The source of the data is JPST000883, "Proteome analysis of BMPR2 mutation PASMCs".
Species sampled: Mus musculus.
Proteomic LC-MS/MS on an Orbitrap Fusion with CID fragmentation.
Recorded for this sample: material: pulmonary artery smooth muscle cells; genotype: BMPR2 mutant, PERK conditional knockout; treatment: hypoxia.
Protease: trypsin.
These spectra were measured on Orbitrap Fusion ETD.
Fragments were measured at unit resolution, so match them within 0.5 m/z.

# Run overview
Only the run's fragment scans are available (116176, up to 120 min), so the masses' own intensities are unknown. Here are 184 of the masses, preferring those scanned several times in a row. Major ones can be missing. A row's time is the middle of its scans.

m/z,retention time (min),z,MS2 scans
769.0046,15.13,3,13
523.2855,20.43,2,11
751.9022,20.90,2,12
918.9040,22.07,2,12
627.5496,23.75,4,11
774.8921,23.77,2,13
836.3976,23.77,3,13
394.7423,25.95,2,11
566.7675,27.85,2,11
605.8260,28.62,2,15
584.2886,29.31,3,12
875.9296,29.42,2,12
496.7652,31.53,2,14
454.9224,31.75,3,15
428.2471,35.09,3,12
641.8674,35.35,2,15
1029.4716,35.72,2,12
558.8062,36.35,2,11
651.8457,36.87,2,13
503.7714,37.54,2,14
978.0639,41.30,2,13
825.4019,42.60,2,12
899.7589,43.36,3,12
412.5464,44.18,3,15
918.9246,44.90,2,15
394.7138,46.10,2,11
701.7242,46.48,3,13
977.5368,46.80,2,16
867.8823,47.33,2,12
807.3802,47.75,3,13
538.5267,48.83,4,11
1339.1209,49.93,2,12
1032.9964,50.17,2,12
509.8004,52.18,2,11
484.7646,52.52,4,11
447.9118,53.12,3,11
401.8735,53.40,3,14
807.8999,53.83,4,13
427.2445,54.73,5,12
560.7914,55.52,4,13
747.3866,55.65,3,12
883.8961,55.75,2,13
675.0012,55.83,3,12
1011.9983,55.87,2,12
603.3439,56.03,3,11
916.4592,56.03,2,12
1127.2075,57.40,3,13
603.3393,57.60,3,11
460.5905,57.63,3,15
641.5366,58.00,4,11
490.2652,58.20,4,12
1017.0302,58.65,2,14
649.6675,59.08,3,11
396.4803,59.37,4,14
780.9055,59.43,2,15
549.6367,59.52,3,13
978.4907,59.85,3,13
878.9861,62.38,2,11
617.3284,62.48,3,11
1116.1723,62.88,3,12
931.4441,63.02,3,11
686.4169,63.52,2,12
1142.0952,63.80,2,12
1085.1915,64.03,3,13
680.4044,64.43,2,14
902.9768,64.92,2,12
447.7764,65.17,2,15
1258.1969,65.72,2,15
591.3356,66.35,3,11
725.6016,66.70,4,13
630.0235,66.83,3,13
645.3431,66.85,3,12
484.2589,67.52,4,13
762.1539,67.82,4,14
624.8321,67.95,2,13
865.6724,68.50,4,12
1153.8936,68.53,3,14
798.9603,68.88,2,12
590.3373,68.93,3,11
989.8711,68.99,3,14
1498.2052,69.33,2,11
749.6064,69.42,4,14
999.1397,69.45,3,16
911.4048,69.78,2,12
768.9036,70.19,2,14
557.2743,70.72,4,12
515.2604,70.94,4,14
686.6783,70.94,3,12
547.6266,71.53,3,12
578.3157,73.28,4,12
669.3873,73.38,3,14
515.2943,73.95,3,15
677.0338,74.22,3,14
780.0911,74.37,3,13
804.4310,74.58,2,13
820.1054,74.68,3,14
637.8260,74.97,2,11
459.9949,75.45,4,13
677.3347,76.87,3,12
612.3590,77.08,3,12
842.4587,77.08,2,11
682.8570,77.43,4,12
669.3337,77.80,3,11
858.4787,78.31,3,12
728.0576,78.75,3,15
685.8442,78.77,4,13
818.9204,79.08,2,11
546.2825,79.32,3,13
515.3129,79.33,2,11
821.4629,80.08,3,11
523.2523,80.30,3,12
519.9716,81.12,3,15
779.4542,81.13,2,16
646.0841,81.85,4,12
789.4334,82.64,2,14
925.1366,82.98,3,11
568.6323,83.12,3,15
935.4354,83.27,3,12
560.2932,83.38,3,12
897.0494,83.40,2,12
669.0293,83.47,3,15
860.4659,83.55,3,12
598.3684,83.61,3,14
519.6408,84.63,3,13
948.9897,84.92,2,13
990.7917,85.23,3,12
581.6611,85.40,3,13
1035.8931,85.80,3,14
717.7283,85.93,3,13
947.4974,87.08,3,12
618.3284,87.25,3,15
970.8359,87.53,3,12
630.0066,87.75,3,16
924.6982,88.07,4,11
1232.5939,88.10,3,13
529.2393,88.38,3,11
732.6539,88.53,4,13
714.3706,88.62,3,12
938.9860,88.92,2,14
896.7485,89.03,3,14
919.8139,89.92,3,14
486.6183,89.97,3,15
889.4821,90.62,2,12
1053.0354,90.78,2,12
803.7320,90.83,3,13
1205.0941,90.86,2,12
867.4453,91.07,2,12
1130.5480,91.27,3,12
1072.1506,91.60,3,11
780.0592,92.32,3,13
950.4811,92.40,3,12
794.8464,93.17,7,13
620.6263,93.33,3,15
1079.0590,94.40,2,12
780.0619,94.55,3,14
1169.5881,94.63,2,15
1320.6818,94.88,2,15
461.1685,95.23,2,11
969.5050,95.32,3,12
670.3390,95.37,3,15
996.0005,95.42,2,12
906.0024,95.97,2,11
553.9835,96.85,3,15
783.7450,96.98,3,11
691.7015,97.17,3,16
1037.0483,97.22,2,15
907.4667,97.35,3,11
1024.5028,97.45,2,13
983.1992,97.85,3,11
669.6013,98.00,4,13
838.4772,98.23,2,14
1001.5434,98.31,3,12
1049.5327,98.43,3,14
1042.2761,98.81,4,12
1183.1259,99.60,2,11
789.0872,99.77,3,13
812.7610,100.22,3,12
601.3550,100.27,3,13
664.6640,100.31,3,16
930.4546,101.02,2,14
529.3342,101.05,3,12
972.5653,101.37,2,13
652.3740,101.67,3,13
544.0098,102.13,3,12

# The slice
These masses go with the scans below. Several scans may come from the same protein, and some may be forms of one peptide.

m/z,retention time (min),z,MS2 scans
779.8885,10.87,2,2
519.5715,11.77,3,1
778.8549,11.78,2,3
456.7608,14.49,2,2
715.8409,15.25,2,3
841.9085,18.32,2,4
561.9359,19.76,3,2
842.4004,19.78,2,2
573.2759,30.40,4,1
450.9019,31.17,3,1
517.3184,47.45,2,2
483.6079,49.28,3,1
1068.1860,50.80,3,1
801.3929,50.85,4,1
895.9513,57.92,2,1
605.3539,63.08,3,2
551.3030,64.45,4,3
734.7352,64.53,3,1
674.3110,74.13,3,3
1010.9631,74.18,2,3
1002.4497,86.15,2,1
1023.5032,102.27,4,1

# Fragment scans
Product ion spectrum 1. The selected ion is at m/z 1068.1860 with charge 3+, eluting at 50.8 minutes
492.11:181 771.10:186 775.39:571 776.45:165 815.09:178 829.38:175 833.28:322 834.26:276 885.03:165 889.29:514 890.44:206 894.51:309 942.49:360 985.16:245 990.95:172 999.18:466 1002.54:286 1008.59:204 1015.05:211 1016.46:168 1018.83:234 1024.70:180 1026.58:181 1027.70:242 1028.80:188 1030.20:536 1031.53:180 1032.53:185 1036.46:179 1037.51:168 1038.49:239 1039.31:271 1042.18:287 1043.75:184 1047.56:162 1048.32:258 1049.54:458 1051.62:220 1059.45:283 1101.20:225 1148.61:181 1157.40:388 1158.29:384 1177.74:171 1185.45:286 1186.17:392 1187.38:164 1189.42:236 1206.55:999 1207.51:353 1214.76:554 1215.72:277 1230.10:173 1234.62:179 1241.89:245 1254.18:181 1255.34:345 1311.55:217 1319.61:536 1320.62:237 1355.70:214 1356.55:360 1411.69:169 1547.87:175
Shortlist:
1. DSFMSQHPEKPKKDLDIFGLNPADESTR - strong, 90%
Peak annotations: 492.11 -> y4 | 775.39 -> y7 +PAD | 889.29 -> y8 +N | 1002.54 -> y9 +L | 1059.45 -> y10 +G | 1206.55 -> y11 +F | 1319.61 -> y12 +I | 1547.87 -> y14 +LD | 1008.59 -> y18(2+) | 1185.45 -> y21(2+) +PEK | 1030.20 -> y27(3+) | 833.28 -> b7 | 771.10 -> b13(2+) | 885.03 -> b15(2+) +DL | 942.49 -> b16(2+) +D | 999.18 -> b17(2+) +I | 1101.20 -> b19(2+) +FG | 1157.40 -> b20(2+) +L | 1214.76 -> b21(2+) +N | 1356.55 -> b24(2+) +PAD | 1148.61 -> b20-H2O(2+) | 1411.69 -> b25-H2O(2+) | 1254.18 -> y22(2+) or b22-H2O(2+) | 776.45 -> y7 13C | 890.44 -> y8 13C | 1207.51 -> y11 13C | 1320.62 -> y12 13C

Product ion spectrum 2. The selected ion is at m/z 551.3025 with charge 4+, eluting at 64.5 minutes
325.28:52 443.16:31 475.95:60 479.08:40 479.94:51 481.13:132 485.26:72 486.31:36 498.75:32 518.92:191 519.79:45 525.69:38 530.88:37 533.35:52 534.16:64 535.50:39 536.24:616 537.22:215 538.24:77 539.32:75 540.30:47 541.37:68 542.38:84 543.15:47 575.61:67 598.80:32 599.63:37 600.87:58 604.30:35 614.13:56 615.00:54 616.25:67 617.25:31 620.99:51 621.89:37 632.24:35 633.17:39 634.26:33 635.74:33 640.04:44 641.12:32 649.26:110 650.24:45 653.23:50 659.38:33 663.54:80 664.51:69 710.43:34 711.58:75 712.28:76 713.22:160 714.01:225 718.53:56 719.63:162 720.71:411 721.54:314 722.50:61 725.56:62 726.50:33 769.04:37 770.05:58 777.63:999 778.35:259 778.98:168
Shortlist:
1. IMTHLGPHLNIVNLLGAC[+57.0215]TK - strong, 90%
Peak annotations: 536.24 -> y5 | 649.26 -> y6 +L | 720.71 -> b13(2+) | 481.13 -> b13(3+) | 777.63 -> b14(2+) +L | 518.92 -> b14(3+) | 537.22 -> y5 13C | 650.24 -> y6 13C

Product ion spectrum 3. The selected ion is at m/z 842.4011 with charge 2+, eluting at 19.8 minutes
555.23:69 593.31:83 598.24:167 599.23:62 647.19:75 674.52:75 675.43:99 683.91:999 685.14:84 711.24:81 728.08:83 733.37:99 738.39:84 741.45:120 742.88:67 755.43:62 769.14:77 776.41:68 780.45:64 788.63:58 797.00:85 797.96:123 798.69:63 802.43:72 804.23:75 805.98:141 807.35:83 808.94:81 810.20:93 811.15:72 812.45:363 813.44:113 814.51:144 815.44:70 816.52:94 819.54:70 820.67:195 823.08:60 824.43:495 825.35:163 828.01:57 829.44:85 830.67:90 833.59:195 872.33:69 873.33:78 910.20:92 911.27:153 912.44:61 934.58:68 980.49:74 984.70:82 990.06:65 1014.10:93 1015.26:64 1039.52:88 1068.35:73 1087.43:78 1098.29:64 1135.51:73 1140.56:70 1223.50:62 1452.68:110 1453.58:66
Shortlist:
1. TTDPETQVTLHNN[+0.9840]GR - strong, 85%
2. TTDPETQVTLHN[+0.9840]NGR - very weak, 10%
Peak annotations (top candidate): 598.24 -> y5 | 711.24 -> y6 +L | 812.45 -> y7 +T | 1039.52 -> y9 +QV | 1140.56 -> y10 +T | 683.91 -> y12(2+) +PE | 741.45 -> y13(2+) +D | 872.33 -> b8 | 1223.50 -> b11 +TLH | 1452.68 -> b13 +NN[+0.9840] | 833.59 -> prec-H2O(2+) | 599.23 -> y5 13C | 813.44 -> y7 13C | 1453.58 -> b13 13C

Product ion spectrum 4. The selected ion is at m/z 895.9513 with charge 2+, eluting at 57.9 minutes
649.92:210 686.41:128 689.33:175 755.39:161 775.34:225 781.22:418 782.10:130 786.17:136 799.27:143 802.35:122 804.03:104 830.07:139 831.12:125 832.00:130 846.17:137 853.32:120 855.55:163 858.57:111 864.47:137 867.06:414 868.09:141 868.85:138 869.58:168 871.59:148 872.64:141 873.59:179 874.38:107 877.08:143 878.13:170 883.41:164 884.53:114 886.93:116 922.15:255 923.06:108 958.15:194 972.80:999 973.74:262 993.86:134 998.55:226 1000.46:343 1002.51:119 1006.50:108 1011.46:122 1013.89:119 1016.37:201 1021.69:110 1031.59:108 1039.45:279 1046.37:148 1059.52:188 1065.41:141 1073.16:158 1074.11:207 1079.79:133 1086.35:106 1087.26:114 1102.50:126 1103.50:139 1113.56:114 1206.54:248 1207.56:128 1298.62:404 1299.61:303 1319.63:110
Relative to scan 1, this peptide measures about 1411.65 Da lighter. The peaks in common include scan 1's y7, y9, y10, y11 and y12.
Shortlist:
1. KDLDIFGLNPADESTR - very strong, 99%
Peak annotations: 775.34 -> y7 | 1002.51 -> y9 +LN | 1059.52 -> y10 +G | 1206.54 -> y11 +F | 1319.63 -> y12 +I | 832.00 -> y15(2+) +DLD | 1113.56 -> b10 | 886.93 -> prec-H2O(2+) | 1207.56 -> y11 13C

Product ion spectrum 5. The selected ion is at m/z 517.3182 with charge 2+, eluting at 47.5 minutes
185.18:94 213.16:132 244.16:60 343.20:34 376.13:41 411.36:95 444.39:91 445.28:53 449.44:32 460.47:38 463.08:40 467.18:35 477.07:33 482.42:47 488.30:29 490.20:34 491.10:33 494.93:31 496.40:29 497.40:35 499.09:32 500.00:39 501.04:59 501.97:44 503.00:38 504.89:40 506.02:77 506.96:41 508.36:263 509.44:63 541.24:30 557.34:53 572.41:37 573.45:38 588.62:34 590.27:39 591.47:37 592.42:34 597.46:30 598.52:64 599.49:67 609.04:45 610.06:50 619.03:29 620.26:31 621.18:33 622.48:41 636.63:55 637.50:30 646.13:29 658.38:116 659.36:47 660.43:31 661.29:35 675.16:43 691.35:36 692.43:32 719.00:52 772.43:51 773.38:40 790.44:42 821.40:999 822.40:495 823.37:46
Shortlist:
1. LVYTLTVPK - very strong, 99%
Peak annotations: 244.16 -> y2 +PK | 343.20 -> y3 +V | 444.39 -> y4 +T | 557.34 -> y5 +L | 658.38 -> y6 +T | 821.40 -> y7 +Y | 411.36 -> y7(2+) | 213.16 -> b2 +LV | 376.13 -> b3 +Y | 590.27 -> b5 +TL | 691.35 -> b6 +T | 790.44 -> b7 +V | 572.41 -> b5-H2O | 772.43 -> b7-H2O | 185.18 -> a2 | 508.36 -> prec-H2O(2+) | 659.36 -> y6 13C | 822.40 -> y7 13C

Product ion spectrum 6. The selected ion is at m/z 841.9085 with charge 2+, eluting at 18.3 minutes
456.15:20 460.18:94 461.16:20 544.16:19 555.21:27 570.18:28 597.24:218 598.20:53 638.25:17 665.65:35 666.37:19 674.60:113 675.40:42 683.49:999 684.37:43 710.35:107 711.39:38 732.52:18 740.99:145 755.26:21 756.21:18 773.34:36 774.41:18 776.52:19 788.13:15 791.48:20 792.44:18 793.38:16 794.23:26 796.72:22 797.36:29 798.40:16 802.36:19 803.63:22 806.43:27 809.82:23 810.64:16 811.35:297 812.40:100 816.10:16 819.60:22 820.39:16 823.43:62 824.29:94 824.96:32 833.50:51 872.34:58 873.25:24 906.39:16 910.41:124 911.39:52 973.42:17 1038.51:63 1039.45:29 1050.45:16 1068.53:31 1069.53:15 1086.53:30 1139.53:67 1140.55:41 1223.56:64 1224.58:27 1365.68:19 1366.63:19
Compared with scan 3, this peptide measures about 0.99 Da lighter. The peaks in common include that scan's b8, b11, y12(2+) and y13(2+).
Shortlist:
1. TTDPETQVTLHNNGR - very strong, 99%
Peak annotations: 460.18 -> y4 | 597.24 -> y5 +H | 710.35 -> y6 +L | 811.35 -> y7 +T | 910.41 -> y8 +V | 1038.51 -> y9 +Q | 1139.53 -> y10 +T | 570.18 -> y10(2+) | 683.49 -> y12(2+) +PE | 740.99 -> y13(2+) +D | 791.48 -> y14(2+) +T | 773.34 -> b7 | 872.34 -> b8 +V | 973.42 -> b9 +T | 1086.53 -> b10 +L | 1223.56 -> b11 +H | 674.60 -> y12-H2O(2+) | 755.26 -> b7-H2O | 1068.53 -> b10-H2O | 461.16 -> y4 13C | 598.20 -> y5 13C | 711.39 -> y6 13C | 774.41 -> b7 13C | 812.40 -> y7 13C | 873.25 -> b8 13C | 911.39 -> y8 13C | 1039.45 -> y9 13C | 1140.55 -> y10 13C | 1224.58 -> b11 13C

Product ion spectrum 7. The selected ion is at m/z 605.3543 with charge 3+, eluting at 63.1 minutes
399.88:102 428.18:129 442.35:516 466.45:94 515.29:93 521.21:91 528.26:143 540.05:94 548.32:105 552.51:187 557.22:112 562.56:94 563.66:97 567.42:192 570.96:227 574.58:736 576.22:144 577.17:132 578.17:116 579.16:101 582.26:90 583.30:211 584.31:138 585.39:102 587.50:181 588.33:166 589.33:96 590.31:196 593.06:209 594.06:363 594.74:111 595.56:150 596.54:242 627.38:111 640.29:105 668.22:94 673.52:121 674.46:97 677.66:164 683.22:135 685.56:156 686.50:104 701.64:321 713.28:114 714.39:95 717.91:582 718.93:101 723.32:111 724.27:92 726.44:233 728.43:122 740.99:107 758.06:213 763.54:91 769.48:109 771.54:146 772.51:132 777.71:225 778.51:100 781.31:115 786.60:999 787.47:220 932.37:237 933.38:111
Shortlist:
1. NKGITMLEEIKLPSIK - very strong, 99%
Peak annotations: 557.22 -> y5 | 685.56 -> y6 +K | 701.64 -> y12(2+) | 758.06 -> y13(2+) +I | 786.60 -> y14(2+) +G | 627.38 -> b6-H2O

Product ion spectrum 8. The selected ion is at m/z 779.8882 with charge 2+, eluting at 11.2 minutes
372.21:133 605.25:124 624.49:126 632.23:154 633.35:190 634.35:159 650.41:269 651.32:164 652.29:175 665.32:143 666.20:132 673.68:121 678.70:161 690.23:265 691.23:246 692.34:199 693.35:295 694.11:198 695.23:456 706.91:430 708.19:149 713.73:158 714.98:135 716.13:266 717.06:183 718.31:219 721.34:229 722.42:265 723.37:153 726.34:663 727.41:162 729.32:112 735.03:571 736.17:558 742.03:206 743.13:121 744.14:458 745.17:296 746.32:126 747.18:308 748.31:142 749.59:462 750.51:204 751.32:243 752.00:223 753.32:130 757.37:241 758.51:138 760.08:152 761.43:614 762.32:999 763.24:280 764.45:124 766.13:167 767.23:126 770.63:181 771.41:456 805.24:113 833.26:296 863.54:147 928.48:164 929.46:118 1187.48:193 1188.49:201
Shortlist:
1. DSFMSQHPEKPKK - very strong, 99%
Peak annotations: 372.21 -> y3 +PKK | 726.34 -> y6 +PEK | 863.54 -> y7 +H | 722.42 -> y12(2+) | 833.26 -> b7 | 1187.48 -> b10 +PEK | 706.91 -> b12(2+) +PK | 727.41 -> y6 13C

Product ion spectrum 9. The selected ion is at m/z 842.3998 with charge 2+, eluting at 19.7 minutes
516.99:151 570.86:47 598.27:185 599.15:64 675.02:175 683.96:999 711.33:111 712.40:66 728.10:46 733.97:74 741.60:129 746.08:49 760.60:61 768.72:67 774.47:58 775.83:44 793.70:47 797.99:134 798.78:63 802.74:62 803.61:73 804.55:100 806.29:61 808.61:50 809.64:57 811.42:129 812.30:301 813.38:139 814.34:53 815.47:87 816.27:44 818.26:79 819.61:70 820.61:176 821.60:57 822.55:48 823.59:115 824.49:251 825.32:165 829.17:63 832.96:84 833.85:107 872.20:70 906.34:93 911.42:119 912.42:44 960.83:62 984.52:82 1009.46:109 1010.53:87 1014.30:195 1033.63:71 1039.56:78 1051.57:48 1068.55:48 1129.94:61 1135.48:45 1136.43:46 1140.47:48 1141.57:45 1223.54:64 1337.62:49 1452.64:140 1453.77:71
The same precursor as scan 3 and at about the same time. Shared peaks include scan 3's b13, y5, y6, y7, y9, y10, y12(2+) and y13(2+).
Shortlist:
1. TTDPETQVTLHNN[+0.9840]GR - strong, 95%
Peak annotations: 598.27 -> y5 | 711.33 -> y6 +L | 812.30 -> y7 +T | 911.42 -> y8 +V | 1039.56 -> y9 +Q | 1140.47 -> y10 +T | 570.86 -> y10(2+) | 683.96 -> y12(2+) +PE | 741.60 -> y13(2+) +D | 1223.54 -> b11 | 1337.62 -> b12 +N | 1452.64 -> b13 +N[+0.9840] | 675.02 -> y12-H2O(2+) | 1068.55 -> b10-H2O | 599.15 -> y5 13C | 712.40 -> y6 13C | 813.38 -> y7 13C | 912.42 -> y8 13C | 1453.77 -> b13 13C

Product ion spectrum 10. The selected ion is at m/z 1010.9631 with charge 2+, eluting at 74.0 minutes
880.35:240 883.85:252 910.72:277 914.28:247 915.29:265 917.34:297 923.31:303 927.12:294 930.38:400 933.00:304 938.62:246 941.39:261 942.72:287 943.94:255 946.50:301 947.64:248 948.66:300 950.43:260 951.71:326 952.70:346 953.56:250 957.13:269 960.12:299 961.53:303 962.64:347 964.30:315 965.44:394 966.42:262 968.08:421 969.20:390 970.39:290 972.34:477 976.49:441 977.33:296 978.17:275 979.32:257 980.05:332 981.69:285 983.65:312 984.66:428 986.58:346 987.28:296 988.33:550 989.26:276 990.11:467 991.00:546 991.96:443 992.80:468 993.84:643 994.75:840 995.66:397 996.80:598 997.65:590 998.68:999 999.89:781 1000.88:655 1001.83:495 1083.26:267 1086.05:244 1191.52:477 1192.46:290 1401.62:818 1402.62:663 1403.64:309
Shortlist:
1. C[+57.0215]TAEGTPLPEIDWMIC[+57.0215]K - strong, 90%
Peak annotations: 965.44 -> y7 | 1191.52 -> y9 +PE | 1401.62 -> y11 +PL | 880.35 -> y15(2+) | 966.42 -> y7 13C | 1192.46 -> y9 13C | 1402.62 -> y11 13C

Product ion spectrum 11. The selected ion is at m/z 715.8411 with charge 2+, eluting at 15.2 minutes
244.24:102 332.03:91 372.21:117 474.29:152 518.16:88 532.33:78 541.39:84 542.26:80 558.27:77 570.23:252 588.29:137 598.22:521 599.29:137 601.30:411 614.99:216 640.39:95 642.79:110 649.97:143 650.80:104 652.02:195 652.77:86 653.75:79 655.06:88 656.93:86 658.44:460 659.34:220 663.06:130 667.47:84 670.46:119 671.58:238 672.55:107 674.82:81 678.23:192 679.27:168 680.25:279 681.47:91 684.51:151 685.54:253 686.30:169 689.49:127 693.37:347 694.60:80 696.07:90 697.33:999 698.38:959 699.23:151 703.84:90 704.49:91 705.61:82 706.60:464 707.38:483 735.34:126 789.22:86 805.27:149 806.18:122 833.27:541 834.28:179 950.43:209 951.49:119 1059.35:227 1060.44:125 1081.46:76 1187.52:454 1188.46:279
Compared with scan 8, the neutral mass is about 128.09 Da lighter. Recurring here: that scan's b7 and b10. Moved by the same mass, divided by the ion's charge: scan 8's y3 to 244.24 (y2 here), y6 to 598.22 (y5 here), y7 to 735.34 (y6 here), y12(2+) to 658.44 (y11(2+) here).
Shortlist:
1. DSFMSQHPEKPK - very strong, 99%
Peak annotations: 244.24 -> y2 +PK | 372.21 -> y3 +K | 598.22 -> y5 +PE | 735.34 -> y6 +H | 950.43 -> y8 +SQ | 1081.46 -> y9 +M | 541.39 -> y9(2+) | 614.99 -> y10(2+) +F | 658.44 -> y11(2+) +S | 696.07 -> b6 | 833.27 -> b7 +H | 1059.35 -> b9 +PE | 1187.52 -> b10 +K | 532.33 -> y9-H2O(2+) | 332.03 -> b3-H2O | 678.23 -> b6-H2O | 805.27 -> a7 | 706.60 -> prec-H2O(2+) | 599.29 -> y5 13C | 834.28 -> b7 13C | 951.49 -> y8 13C | 1060.44 -> b9 13C | 1188.46 -> b10 13C

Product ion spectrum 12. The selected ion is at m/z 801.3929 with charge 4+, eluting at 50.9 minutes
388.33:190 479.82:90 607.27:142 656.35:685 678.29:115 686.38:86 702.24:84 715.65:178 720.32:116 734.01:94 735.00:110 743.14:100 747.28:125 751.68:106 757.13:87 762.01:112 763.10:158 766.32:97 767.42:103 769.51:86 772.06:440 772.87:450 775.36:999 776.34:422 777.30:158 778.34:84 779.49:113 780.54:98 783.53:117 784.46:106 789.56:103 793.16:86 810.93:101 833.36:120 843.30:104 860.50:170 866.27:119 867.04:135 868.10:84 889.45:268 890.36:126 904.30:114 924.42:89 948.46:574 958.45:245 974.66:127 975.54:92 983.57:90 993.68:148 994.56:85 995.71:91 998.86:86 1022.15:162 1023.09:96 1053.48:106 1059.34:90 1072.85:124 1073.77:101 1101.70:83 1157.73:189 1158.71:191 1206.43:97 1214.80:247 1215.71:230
The same neutral mass as scan 1, in a different charge state and at about the same time. Shared peaks include that scan's b7, b20(2+), b21(2+), y7, y8 and y11.
Shortlist:
1. DSFMSQHPEKPKKDLDIFGLNPADESTR - strong, 90%
Peak annotations: 607.27 -> y5 | 678.29 -> y6 +A | 775.36 -> y7 +P | 889.45 -> y8 +N | 1206.43 -> y11 +FGL | 833.36 -> b7 | 1157.73 -> b20(2+) | 772.06 -> b20(3+) | 1214.80 -> b21(2+) +N | 715.65 -> y19(3+) or b18(3+) | 1059.34 -> b9 or y10 | 1072.85 -> y19(2+) or b18(2+) | 776.34 -> y7 13C | 890.36 -> y8 13C

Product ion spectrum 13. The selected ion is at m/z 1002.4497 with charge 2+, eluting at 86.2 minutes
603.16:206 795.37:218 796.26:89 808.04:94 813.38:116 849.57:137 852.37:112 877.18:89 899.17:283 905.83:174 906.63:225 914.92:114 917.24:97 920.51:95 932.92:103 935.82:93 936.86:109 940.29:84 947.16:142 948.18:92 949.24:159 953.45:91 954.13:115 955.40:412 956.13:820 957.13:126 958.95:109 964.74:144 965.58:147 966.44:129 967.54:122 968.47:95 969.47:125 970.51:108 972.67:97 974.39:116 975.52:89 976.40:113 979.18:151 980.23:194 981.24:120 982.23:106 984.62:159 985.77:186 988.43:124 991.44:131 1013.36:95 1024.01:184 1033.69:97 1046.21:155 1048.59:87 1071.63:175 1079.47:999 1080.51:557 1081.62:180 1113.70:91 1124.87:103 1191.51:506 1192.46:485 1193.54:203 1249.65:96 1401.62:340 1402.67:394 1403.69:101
Shortlist:
1. C[+39.9949]TAEGTPLPEIDWMIC[+57.0215]K - very weak, 35%
2. something else - moderate, 65%
Peak annotations: 852.37 -> y6 | 965.58 -> y7 +I | 1191.51 -> y9 +PE | 1401.62 -> y11 +PL | 603.16 -> b6 | 813.38 -> b8 +PL | 795.37 -> b8-H2O | 796.26 -> b8-H2O 13C

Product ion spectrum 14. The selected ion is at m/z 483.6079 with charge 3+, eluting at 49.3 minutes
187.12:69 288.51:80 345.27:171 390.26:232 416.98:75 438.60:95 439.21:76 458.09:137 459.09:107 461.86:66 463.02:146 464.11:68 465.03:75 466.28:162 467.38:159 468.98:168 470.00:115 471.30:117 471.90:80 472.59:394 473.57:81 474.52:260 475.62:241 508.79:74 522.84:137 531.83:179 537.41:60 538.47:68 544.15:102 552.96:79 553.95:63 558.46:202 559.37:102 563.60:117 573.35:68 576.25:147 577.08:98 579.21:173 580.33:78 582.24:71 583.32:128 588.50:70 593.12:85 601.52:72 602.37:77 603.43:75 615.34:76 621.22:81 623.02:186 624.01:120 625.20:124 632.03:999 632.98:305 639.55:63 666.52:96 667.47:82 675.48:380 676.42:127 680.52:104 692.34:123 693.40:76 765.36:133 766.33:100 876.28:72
Shortlist:
1. VSFAKVEETIAVR - very strong, 99%
Peak annotations: 458.09 -> y4 | 522.84 -> y9(2+) | 558.46 -> y10(2+) +A | 675.48 -> y12(2+) +SF | 187.12 -> b2 +VS | 579.21 -> b11-H2O(2+) | 632.03 -> y11(2+) or b6

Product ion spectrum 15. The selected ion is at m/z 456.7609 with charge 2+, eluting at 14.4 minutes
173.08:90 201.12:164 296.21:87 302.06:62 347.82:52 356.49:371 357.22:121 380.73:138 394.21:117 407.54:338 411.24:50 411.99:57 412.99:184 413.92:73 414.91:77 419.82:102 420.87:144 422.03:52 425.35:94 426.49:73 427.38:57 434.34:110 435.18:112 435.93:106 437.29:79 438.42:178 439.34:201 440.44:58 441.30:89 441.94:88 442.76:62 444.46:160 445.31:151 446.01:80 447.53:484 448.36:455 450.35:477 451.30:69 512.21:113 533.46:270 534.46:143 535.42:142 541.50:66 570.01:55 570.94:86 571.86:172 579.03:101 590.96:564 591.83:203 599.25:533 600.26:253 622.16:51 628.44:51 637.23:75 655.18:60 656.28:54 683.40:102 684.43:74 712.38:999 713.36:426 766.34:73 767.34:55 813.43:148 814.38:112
Shortlist:
1. VTISVHEK - very strong, 99%
Peak annotations: 512.21 -> y4 | 599.25 -> y5 +S | 712.38 -> y6 +I | 356.49 -> y6(2+) | 813.43 -> y7 +T | 407.54 -> y7(2+) | 201.12 -> b2 +VT | 637.23 -> b6 | 766.34 -> b7 +E | 296.21 -> b3-H2O | 173.08 -> a2 | 447.53 -> prec-H2O(2+) | 600.26 -> y5 13C | 713.36 -> y6 13C

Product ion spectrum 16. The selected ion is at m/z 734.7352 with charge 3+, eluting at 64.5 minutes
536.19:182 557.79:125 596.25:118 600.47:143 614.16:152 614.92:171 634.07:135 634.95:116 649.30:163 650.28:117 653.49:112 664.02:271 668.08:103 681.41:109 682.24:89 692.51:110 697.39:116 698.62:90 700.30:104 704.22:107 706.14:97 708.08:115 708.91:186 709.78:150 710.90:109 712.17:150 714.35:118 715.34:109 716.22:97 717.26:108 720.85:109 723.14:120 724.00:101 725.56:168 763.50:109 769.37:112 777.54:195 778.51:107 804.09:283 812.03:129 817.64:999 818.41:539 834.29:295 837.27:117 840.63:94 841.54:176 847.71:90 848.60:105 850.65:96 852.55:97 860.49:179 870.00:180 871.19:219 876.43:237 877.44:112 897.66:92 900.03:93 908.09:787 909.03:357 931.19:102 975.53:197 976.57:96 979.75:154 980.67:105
Same neutral mass as scan 2, at another charge and at about the same time. Recurring here: scan 2's b13(2+), b14(2+), y5 and y6.
Shortlist:
1. IMTHLGPHLNIVNLLGAC[+57.0215]TK - very strong, 99%
Peak annotations: 536.19 -> y5 | 649.30 -> y6 +L | 876.43 -> y8 +NL | 975.53 -> y9 +V | 804.09 -> y15(2+) | 860.49 -> y16(2+) +L | 979.75 -> y18(2+) +TH | 596.25 -> b5 | 557.79 -> b10(2+) | 664.02 -> b12(2+) +IV | 720.85 -> b13(2+) +N | 777.54 -> b14(2+) +L | 877.44 -> y8 13C | 976.57 -> y9 13C

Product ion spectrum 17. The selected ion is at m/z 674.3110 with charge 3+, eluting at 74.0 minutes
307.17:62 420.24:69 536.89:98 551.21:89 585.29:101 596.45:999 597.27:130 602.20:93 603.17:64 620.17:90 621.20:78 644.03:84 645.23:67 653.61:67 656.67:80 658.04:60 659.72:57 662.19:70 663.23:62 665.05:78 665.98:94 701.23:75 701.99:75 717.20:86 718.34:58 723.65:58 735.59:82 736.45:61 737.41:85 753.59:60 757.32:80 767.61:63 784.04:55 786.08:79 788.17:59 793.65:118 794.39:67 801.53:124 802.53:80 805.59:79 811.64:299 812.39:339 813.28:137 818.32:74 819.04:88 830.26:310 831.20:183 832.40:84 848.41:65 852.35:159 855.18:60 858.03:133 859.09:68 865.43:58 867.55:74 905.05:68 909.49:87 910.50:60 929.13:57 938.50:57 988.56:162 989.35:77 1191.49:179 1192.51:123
Shortlist:
1. C[+57.0215]TAEGTPLPEIDWMIC[+57.0215]K - very strong, 99%
Peak annotations: 307.17 -> y2 +C[+57.0215]K | 420.24 -> y3 +I | 551.21 -> y4 +M | 737.41 -> y5 +W | 852.35 -> y6 +D | 1191.49 -> y9 +PEI | 596.45 -> y9(2+) | 701.23 -> y11(2+) +PL | 620.17 -> b6 | 717.20 -> b7 +P | 830.26 -> b8 +L | 585.29 -> b11(2+) +PEI | 735.59 -> b13(2+) +DW | 801.53 -> b14(2+) +M | 858.03 -> b15(2+) +I | 602.20 -> b6-H2O | 812.39 -> b8-H2O | 813.28 -> b8-H2O 13C | 831.20 -> b8 13C | 1192.51 -> y9 13C

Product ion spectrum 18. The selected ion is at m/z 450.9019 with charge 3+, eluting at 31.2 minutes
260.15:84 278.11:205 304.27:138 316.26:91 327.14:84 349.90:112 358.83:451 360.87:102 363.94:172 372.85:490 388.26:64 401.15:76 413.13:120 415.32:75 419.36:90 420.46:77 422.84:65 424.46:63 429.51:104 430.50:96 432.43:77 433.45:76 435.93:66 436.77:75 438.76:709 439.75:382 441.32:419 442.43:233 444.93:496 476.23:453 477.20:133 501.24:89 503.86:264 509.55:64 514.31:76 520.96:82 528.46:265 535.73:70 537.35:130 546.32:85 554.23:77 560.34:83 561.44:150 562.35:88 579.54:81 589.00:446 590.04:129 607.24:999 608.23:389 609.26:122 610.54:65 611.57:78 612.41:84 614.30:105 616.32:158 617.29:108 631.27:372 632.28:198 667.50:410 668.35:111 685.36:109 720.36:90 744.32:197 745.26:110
Shortlist:
1. SSEKQALMSELK - very strong, 99%
Peak annotations: 260.15 -> y2 +LK | 476.23 -> y4 +SE | 607.24 -> y5 +M | 720.36 -> y6 +L | 360.87 -> y6(2+) | 589.00 -> y10(2+) | 631.27 -> b6 | 316.26 -> b6(2+) | 744.32 -> b7 +L | 372.85 -> b7(2+) | 546.32 -> b10(2+) +MSE | 444.93 -> prec-H2O(3+) | 477.20 -> y4 13C | 608.23 -> y5 13C | 745.26 -> b7 13C

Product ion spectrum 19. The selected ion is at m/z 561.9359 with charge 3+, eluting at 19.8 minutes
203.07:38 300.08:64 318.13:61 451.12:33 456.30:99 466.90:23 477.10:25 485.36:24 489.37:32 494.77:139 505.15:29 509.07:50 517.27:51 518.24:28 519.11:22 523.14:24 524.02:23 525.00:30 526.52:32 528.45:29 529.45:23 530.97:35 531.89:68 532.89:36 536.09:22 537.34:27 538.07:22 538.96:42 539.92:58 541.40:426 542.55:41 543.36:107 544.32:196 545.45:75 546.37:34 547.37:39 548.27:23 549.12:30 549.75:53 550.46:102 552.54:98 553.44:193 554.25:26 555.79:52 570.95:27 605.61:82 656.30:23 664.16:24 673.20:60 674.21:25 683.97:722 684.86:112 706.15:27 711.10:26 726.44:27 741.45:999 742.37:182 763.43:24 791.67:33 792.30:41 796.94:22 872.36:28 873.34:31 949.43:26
The same neutral mass as scan 9, at another charge and at about the same time. Shared peaks include scan 9's y10(2+), y12(2+) and y13(2+).
Shortlist:
1. TTDPETQVTLHNN[+0.9840]GR - moderate, 70%
2. TTDPETQVTLHN[+0.9840]NGR - very weak, 15%
3. something else - very weak, 15%
Peak annotations (top candidate): 570.95 -> y10(2+) | 683.97 -> y12(2+) +PE | 741.45 -> y13(2+) +D | 494.77 -> y13(3+) | 203.07 -> b2 +TT | 318.13 -> b3 +D | 544.32 -> b5 +PE | 872.36 -> b8 +TQV | 456.30 -> y8(2+) or y12(3+) | 545.45 -> b5 13C

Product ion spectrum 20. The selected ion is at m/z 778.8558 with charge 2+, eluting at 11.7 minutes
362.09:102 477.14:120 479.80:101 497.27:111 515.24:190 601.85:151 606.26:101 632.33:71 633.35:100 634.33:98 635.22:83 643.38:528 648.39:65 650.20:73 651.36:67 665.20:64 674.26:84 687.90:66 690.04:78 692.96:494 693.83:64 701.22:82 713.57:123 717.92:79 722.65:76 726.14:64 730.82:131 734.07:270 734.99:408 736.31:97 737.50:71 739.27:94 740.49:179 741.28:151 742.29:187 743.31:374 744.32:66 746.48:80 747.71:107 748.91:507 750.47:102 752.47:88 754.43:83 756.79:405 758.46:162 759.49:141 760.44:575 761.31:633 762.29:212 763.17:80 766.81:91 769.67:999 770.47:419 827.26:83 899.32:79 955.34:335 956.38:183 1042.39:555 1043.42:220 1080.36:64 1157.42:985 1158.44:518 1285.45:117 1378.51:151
Shortlist:
1. ATVKDSGEYEC[+57.0215]AAR - very strong, 99%
Peak annotations: 477.14 -> y4 | 606.26 -> y5 +E | 955.34 -> y8 +GEY | 1042.39 -> y9 +S | 1157.42 -> y10 +D | 1285.45 -> y11 +K | 643.38 -> y11(2+) | 692.96 -> y12(2+) +V | 743.31 -> y13(2+) +T | 515.24 -> b5 | 1080.36 -> b10 | 497.27 -> b5-H2O | 769.67 -> prec-H2O(2+) | 956.38 -> y8 13C | 1043.42 -> y9 13C | 1158.44 -> y10 13C

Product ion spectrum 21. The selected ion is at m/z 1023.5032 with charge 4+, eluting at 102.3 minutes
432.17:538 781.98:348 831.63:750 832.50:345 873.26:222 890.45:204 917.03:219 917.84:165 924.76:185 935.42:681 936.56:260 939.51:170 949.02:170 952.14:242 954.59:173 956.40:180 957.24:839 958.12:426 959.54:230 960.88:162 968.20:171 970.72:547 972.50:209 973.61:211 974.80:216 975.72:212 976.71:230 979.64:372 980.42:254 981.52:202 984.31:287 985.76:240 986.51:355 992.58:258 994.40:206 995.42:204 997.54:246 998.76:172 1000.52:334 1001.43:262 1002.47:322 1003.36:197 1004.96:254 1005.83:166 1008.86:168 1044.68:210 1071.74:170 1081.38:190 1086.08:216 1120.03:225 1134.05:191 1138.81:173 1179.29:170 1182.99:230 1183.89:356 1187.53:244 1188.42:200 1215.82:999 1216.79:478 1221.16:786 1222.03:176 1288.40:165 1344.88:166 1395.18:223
Shortlist:
1. HIYIYVPDPDMAFVPLGMTDSLVIVEEDDSAIIPC[+57.0215]R - strong, 90%
Peak annotations: 432.17 -> y3 +PC[+57.0215]R | 1215.82 -> y22(2+) | 781.98 -> b13(2+) | 831.63 -> b14(2+) +V | 1138.81 -> b20(2+) | 1288.40 -> b23(2+) +SLV | 1344.88 -> b24(2+) +I

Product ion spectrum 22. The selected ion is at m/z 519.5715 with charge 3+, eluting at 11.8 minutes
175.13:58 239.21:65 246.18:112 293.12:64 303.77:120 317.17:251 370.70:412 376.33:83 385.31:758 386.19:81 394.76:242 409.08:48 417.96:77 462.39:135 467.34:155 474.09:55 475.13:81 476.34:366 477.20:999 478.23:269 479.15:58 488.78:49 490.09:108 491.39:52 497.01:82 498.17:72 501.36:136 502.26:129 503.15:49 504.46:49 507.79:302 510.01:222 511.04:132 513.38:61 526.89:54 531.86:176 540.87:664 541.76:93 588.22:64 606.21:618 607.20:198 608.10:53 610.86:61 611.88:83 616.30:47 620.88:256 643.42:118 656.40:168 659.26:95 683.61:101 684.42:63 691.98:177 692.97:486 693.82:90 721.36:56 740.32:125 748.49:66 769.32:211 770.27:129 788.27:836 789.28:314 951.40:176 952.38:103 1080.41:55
Same neutral mass as scan 20, in a different charge state and at about the same time. Shared peaks include that scan's b10, y4, y5, y11(2+) and y12(2+).
Shortlist:
1. ATVKDSGEYEC[+57.0215]AAR - very strong, 99%
Peak annotations: 175.13 -> y1 +R | 246.18 -> y2 +A | 317.17 -> y3 +A | 477.20 -> y4 +C[+57.0215] | 239.21 -> y4(2+) | 606.21 -> y5 +E | 303.77 -> y5(2+) | 769.32 -> y6 +Y | 385.31 -> y6(2+) | 643.42 -> y11(2+) | 692.97 -> y12(2+) +V | 462.39 -> y12(3+) | 659.26 -> b7 | 788.27 -> b8 +E | 394.76 -> b8(2+) | 951.40 -> b9 +Y | 476.34 -> b9(2+) | 1080.41 -> b10 +E | 540.87 -> b10(2+) | 620.88 -> b11(2+) +C[+57.0215] | 656.40 -> b12(2+) +A | 691.98 -> b13(2+) +A | 588.22 -> y5-H2O | 467.34 -> b9-H2O(2+) | 531.86 -> b10-H2O(2+) | 611.88 -> b11-H2O(2+) | 607.20 -> y5 13C | 770.27 -> y6 13C | 789.28 -> b8 13C | 952.38 -> b9 13C

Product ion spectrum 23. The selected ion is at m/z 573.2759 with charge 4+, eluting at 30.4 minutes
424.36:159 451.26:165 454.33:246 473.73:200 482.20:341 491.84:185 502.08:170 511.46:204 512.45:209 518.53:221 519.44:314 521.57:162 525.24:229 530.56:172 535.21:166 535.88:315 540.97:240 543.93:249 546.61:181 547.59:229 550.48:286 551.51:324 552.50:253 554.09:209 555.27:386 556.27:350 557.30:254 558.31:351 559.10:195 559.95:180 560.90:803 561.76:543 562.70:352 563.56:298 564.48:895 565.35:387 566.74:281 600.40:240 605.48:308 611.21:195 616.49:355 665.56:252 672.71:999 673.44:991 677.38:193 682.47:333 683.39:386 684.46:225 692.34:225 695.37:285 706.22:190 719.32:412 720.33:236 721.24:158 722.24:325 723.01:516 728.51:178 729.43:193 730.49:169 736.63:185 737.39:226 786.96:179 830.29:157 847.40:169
Shortlist:
1. AKEEDSGHYTIIVQNEDDVK - very strong, 99%
Peak annotations: 719.32 -> y6 | 847.40 -> y7 +Q | 616.49 -> b11(2+) | 672.71 -> b12(2+) +I | 722.24 -> b13(2+) +V | 482.20 -> b13(3+) | 720.33 -> y6 13C

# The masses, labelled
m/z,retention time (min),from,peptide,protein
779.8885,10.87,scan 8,DSFMSQHPEKPKK,Pdgfra
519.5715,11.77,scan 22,ATVKDSGEYEC[+57.0215]AAR,Pdgfra
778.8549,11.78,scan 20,ATVKDSGEYEC[+57.0215]AAR,Pdgfra
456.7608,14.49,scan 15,VTISVHEK,Pdgfra
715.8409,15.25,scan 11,DSFMSQHPEKPK,Pdgfra
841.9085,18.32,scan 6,TTDPETQVTLHNNGR,Pdgfra
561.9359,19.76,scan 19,TTDPETQVTLHNN[+0.9840]GR (site uncertain),Pdgfra
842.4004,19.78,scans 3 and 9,TTDPETQVTLHNN[+0.9840]GR,Pdgfra
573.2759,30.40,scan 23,AKEEDSGHYTIIVQNEDDVK,Pdgfra
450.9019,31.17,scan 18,SSEKQALMSELK,Pdgfra (or a close relative)
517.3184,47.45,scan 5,LVYTLTVPK,Pdgfra
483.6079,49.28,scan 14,VSFAKVEETIAVR,Pdgfra
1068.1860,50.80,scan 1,DSFMSQHPEKPKKDLDIFGLNPADESTR,Pdgfra
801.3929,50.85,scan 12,DSFMSQHPEKPKKDLDIFGLNPADESTR,Pdgfra
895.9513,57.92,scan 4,KDLDIFGLNPADESTR,Pdgfra
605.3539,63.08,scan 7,NKGITMLEEIKLPSIK,Pdgfra
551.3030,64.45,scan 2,IMTHLGPHLNIVNLLGAC[+57.0215]TK,Pdgfra
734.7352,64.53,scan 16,IMTHLGPHLNIVNLLGAC[+57.0215]TK,Pdgfra
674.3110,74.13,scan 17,C[+57.0215]TAEGTPLPEIDWMIC[+57.0215]K,Pdgfra
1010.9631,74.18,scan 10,C[+57.0215]TAEGTPLPEIDWMIC[+57.0215]K,Pdgfra
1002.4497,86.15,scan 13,C[+39.9949]TAEGTPLPEIDWMIC[+57.0215]K (only a guess),"Pdgfra, if the peptide is right"
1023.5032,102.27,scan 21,HIYIYVPDPDMAFVPLGMTDSLVIVEEDDSAIIPC[+57.0215]R,Pdgfra

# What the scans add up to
- Scans 1, 2, 3, 4, 5, 6, 7, 8, 9, 10, 11, 12, 14, 15, 16, 17, 18, 19, 20, 21, 22 and 23: 15 peptides of Platelet-derived growth factor receptor alpha (Pdgfra, P26618). These scans cover residues 116-166, 255-293, 305-312, 384-403, 435-451, 488-500, 635-666 and 691-718 of its 1089 residues. 1 of the peptides could also come from a close relative. Scan 13 may belong here too.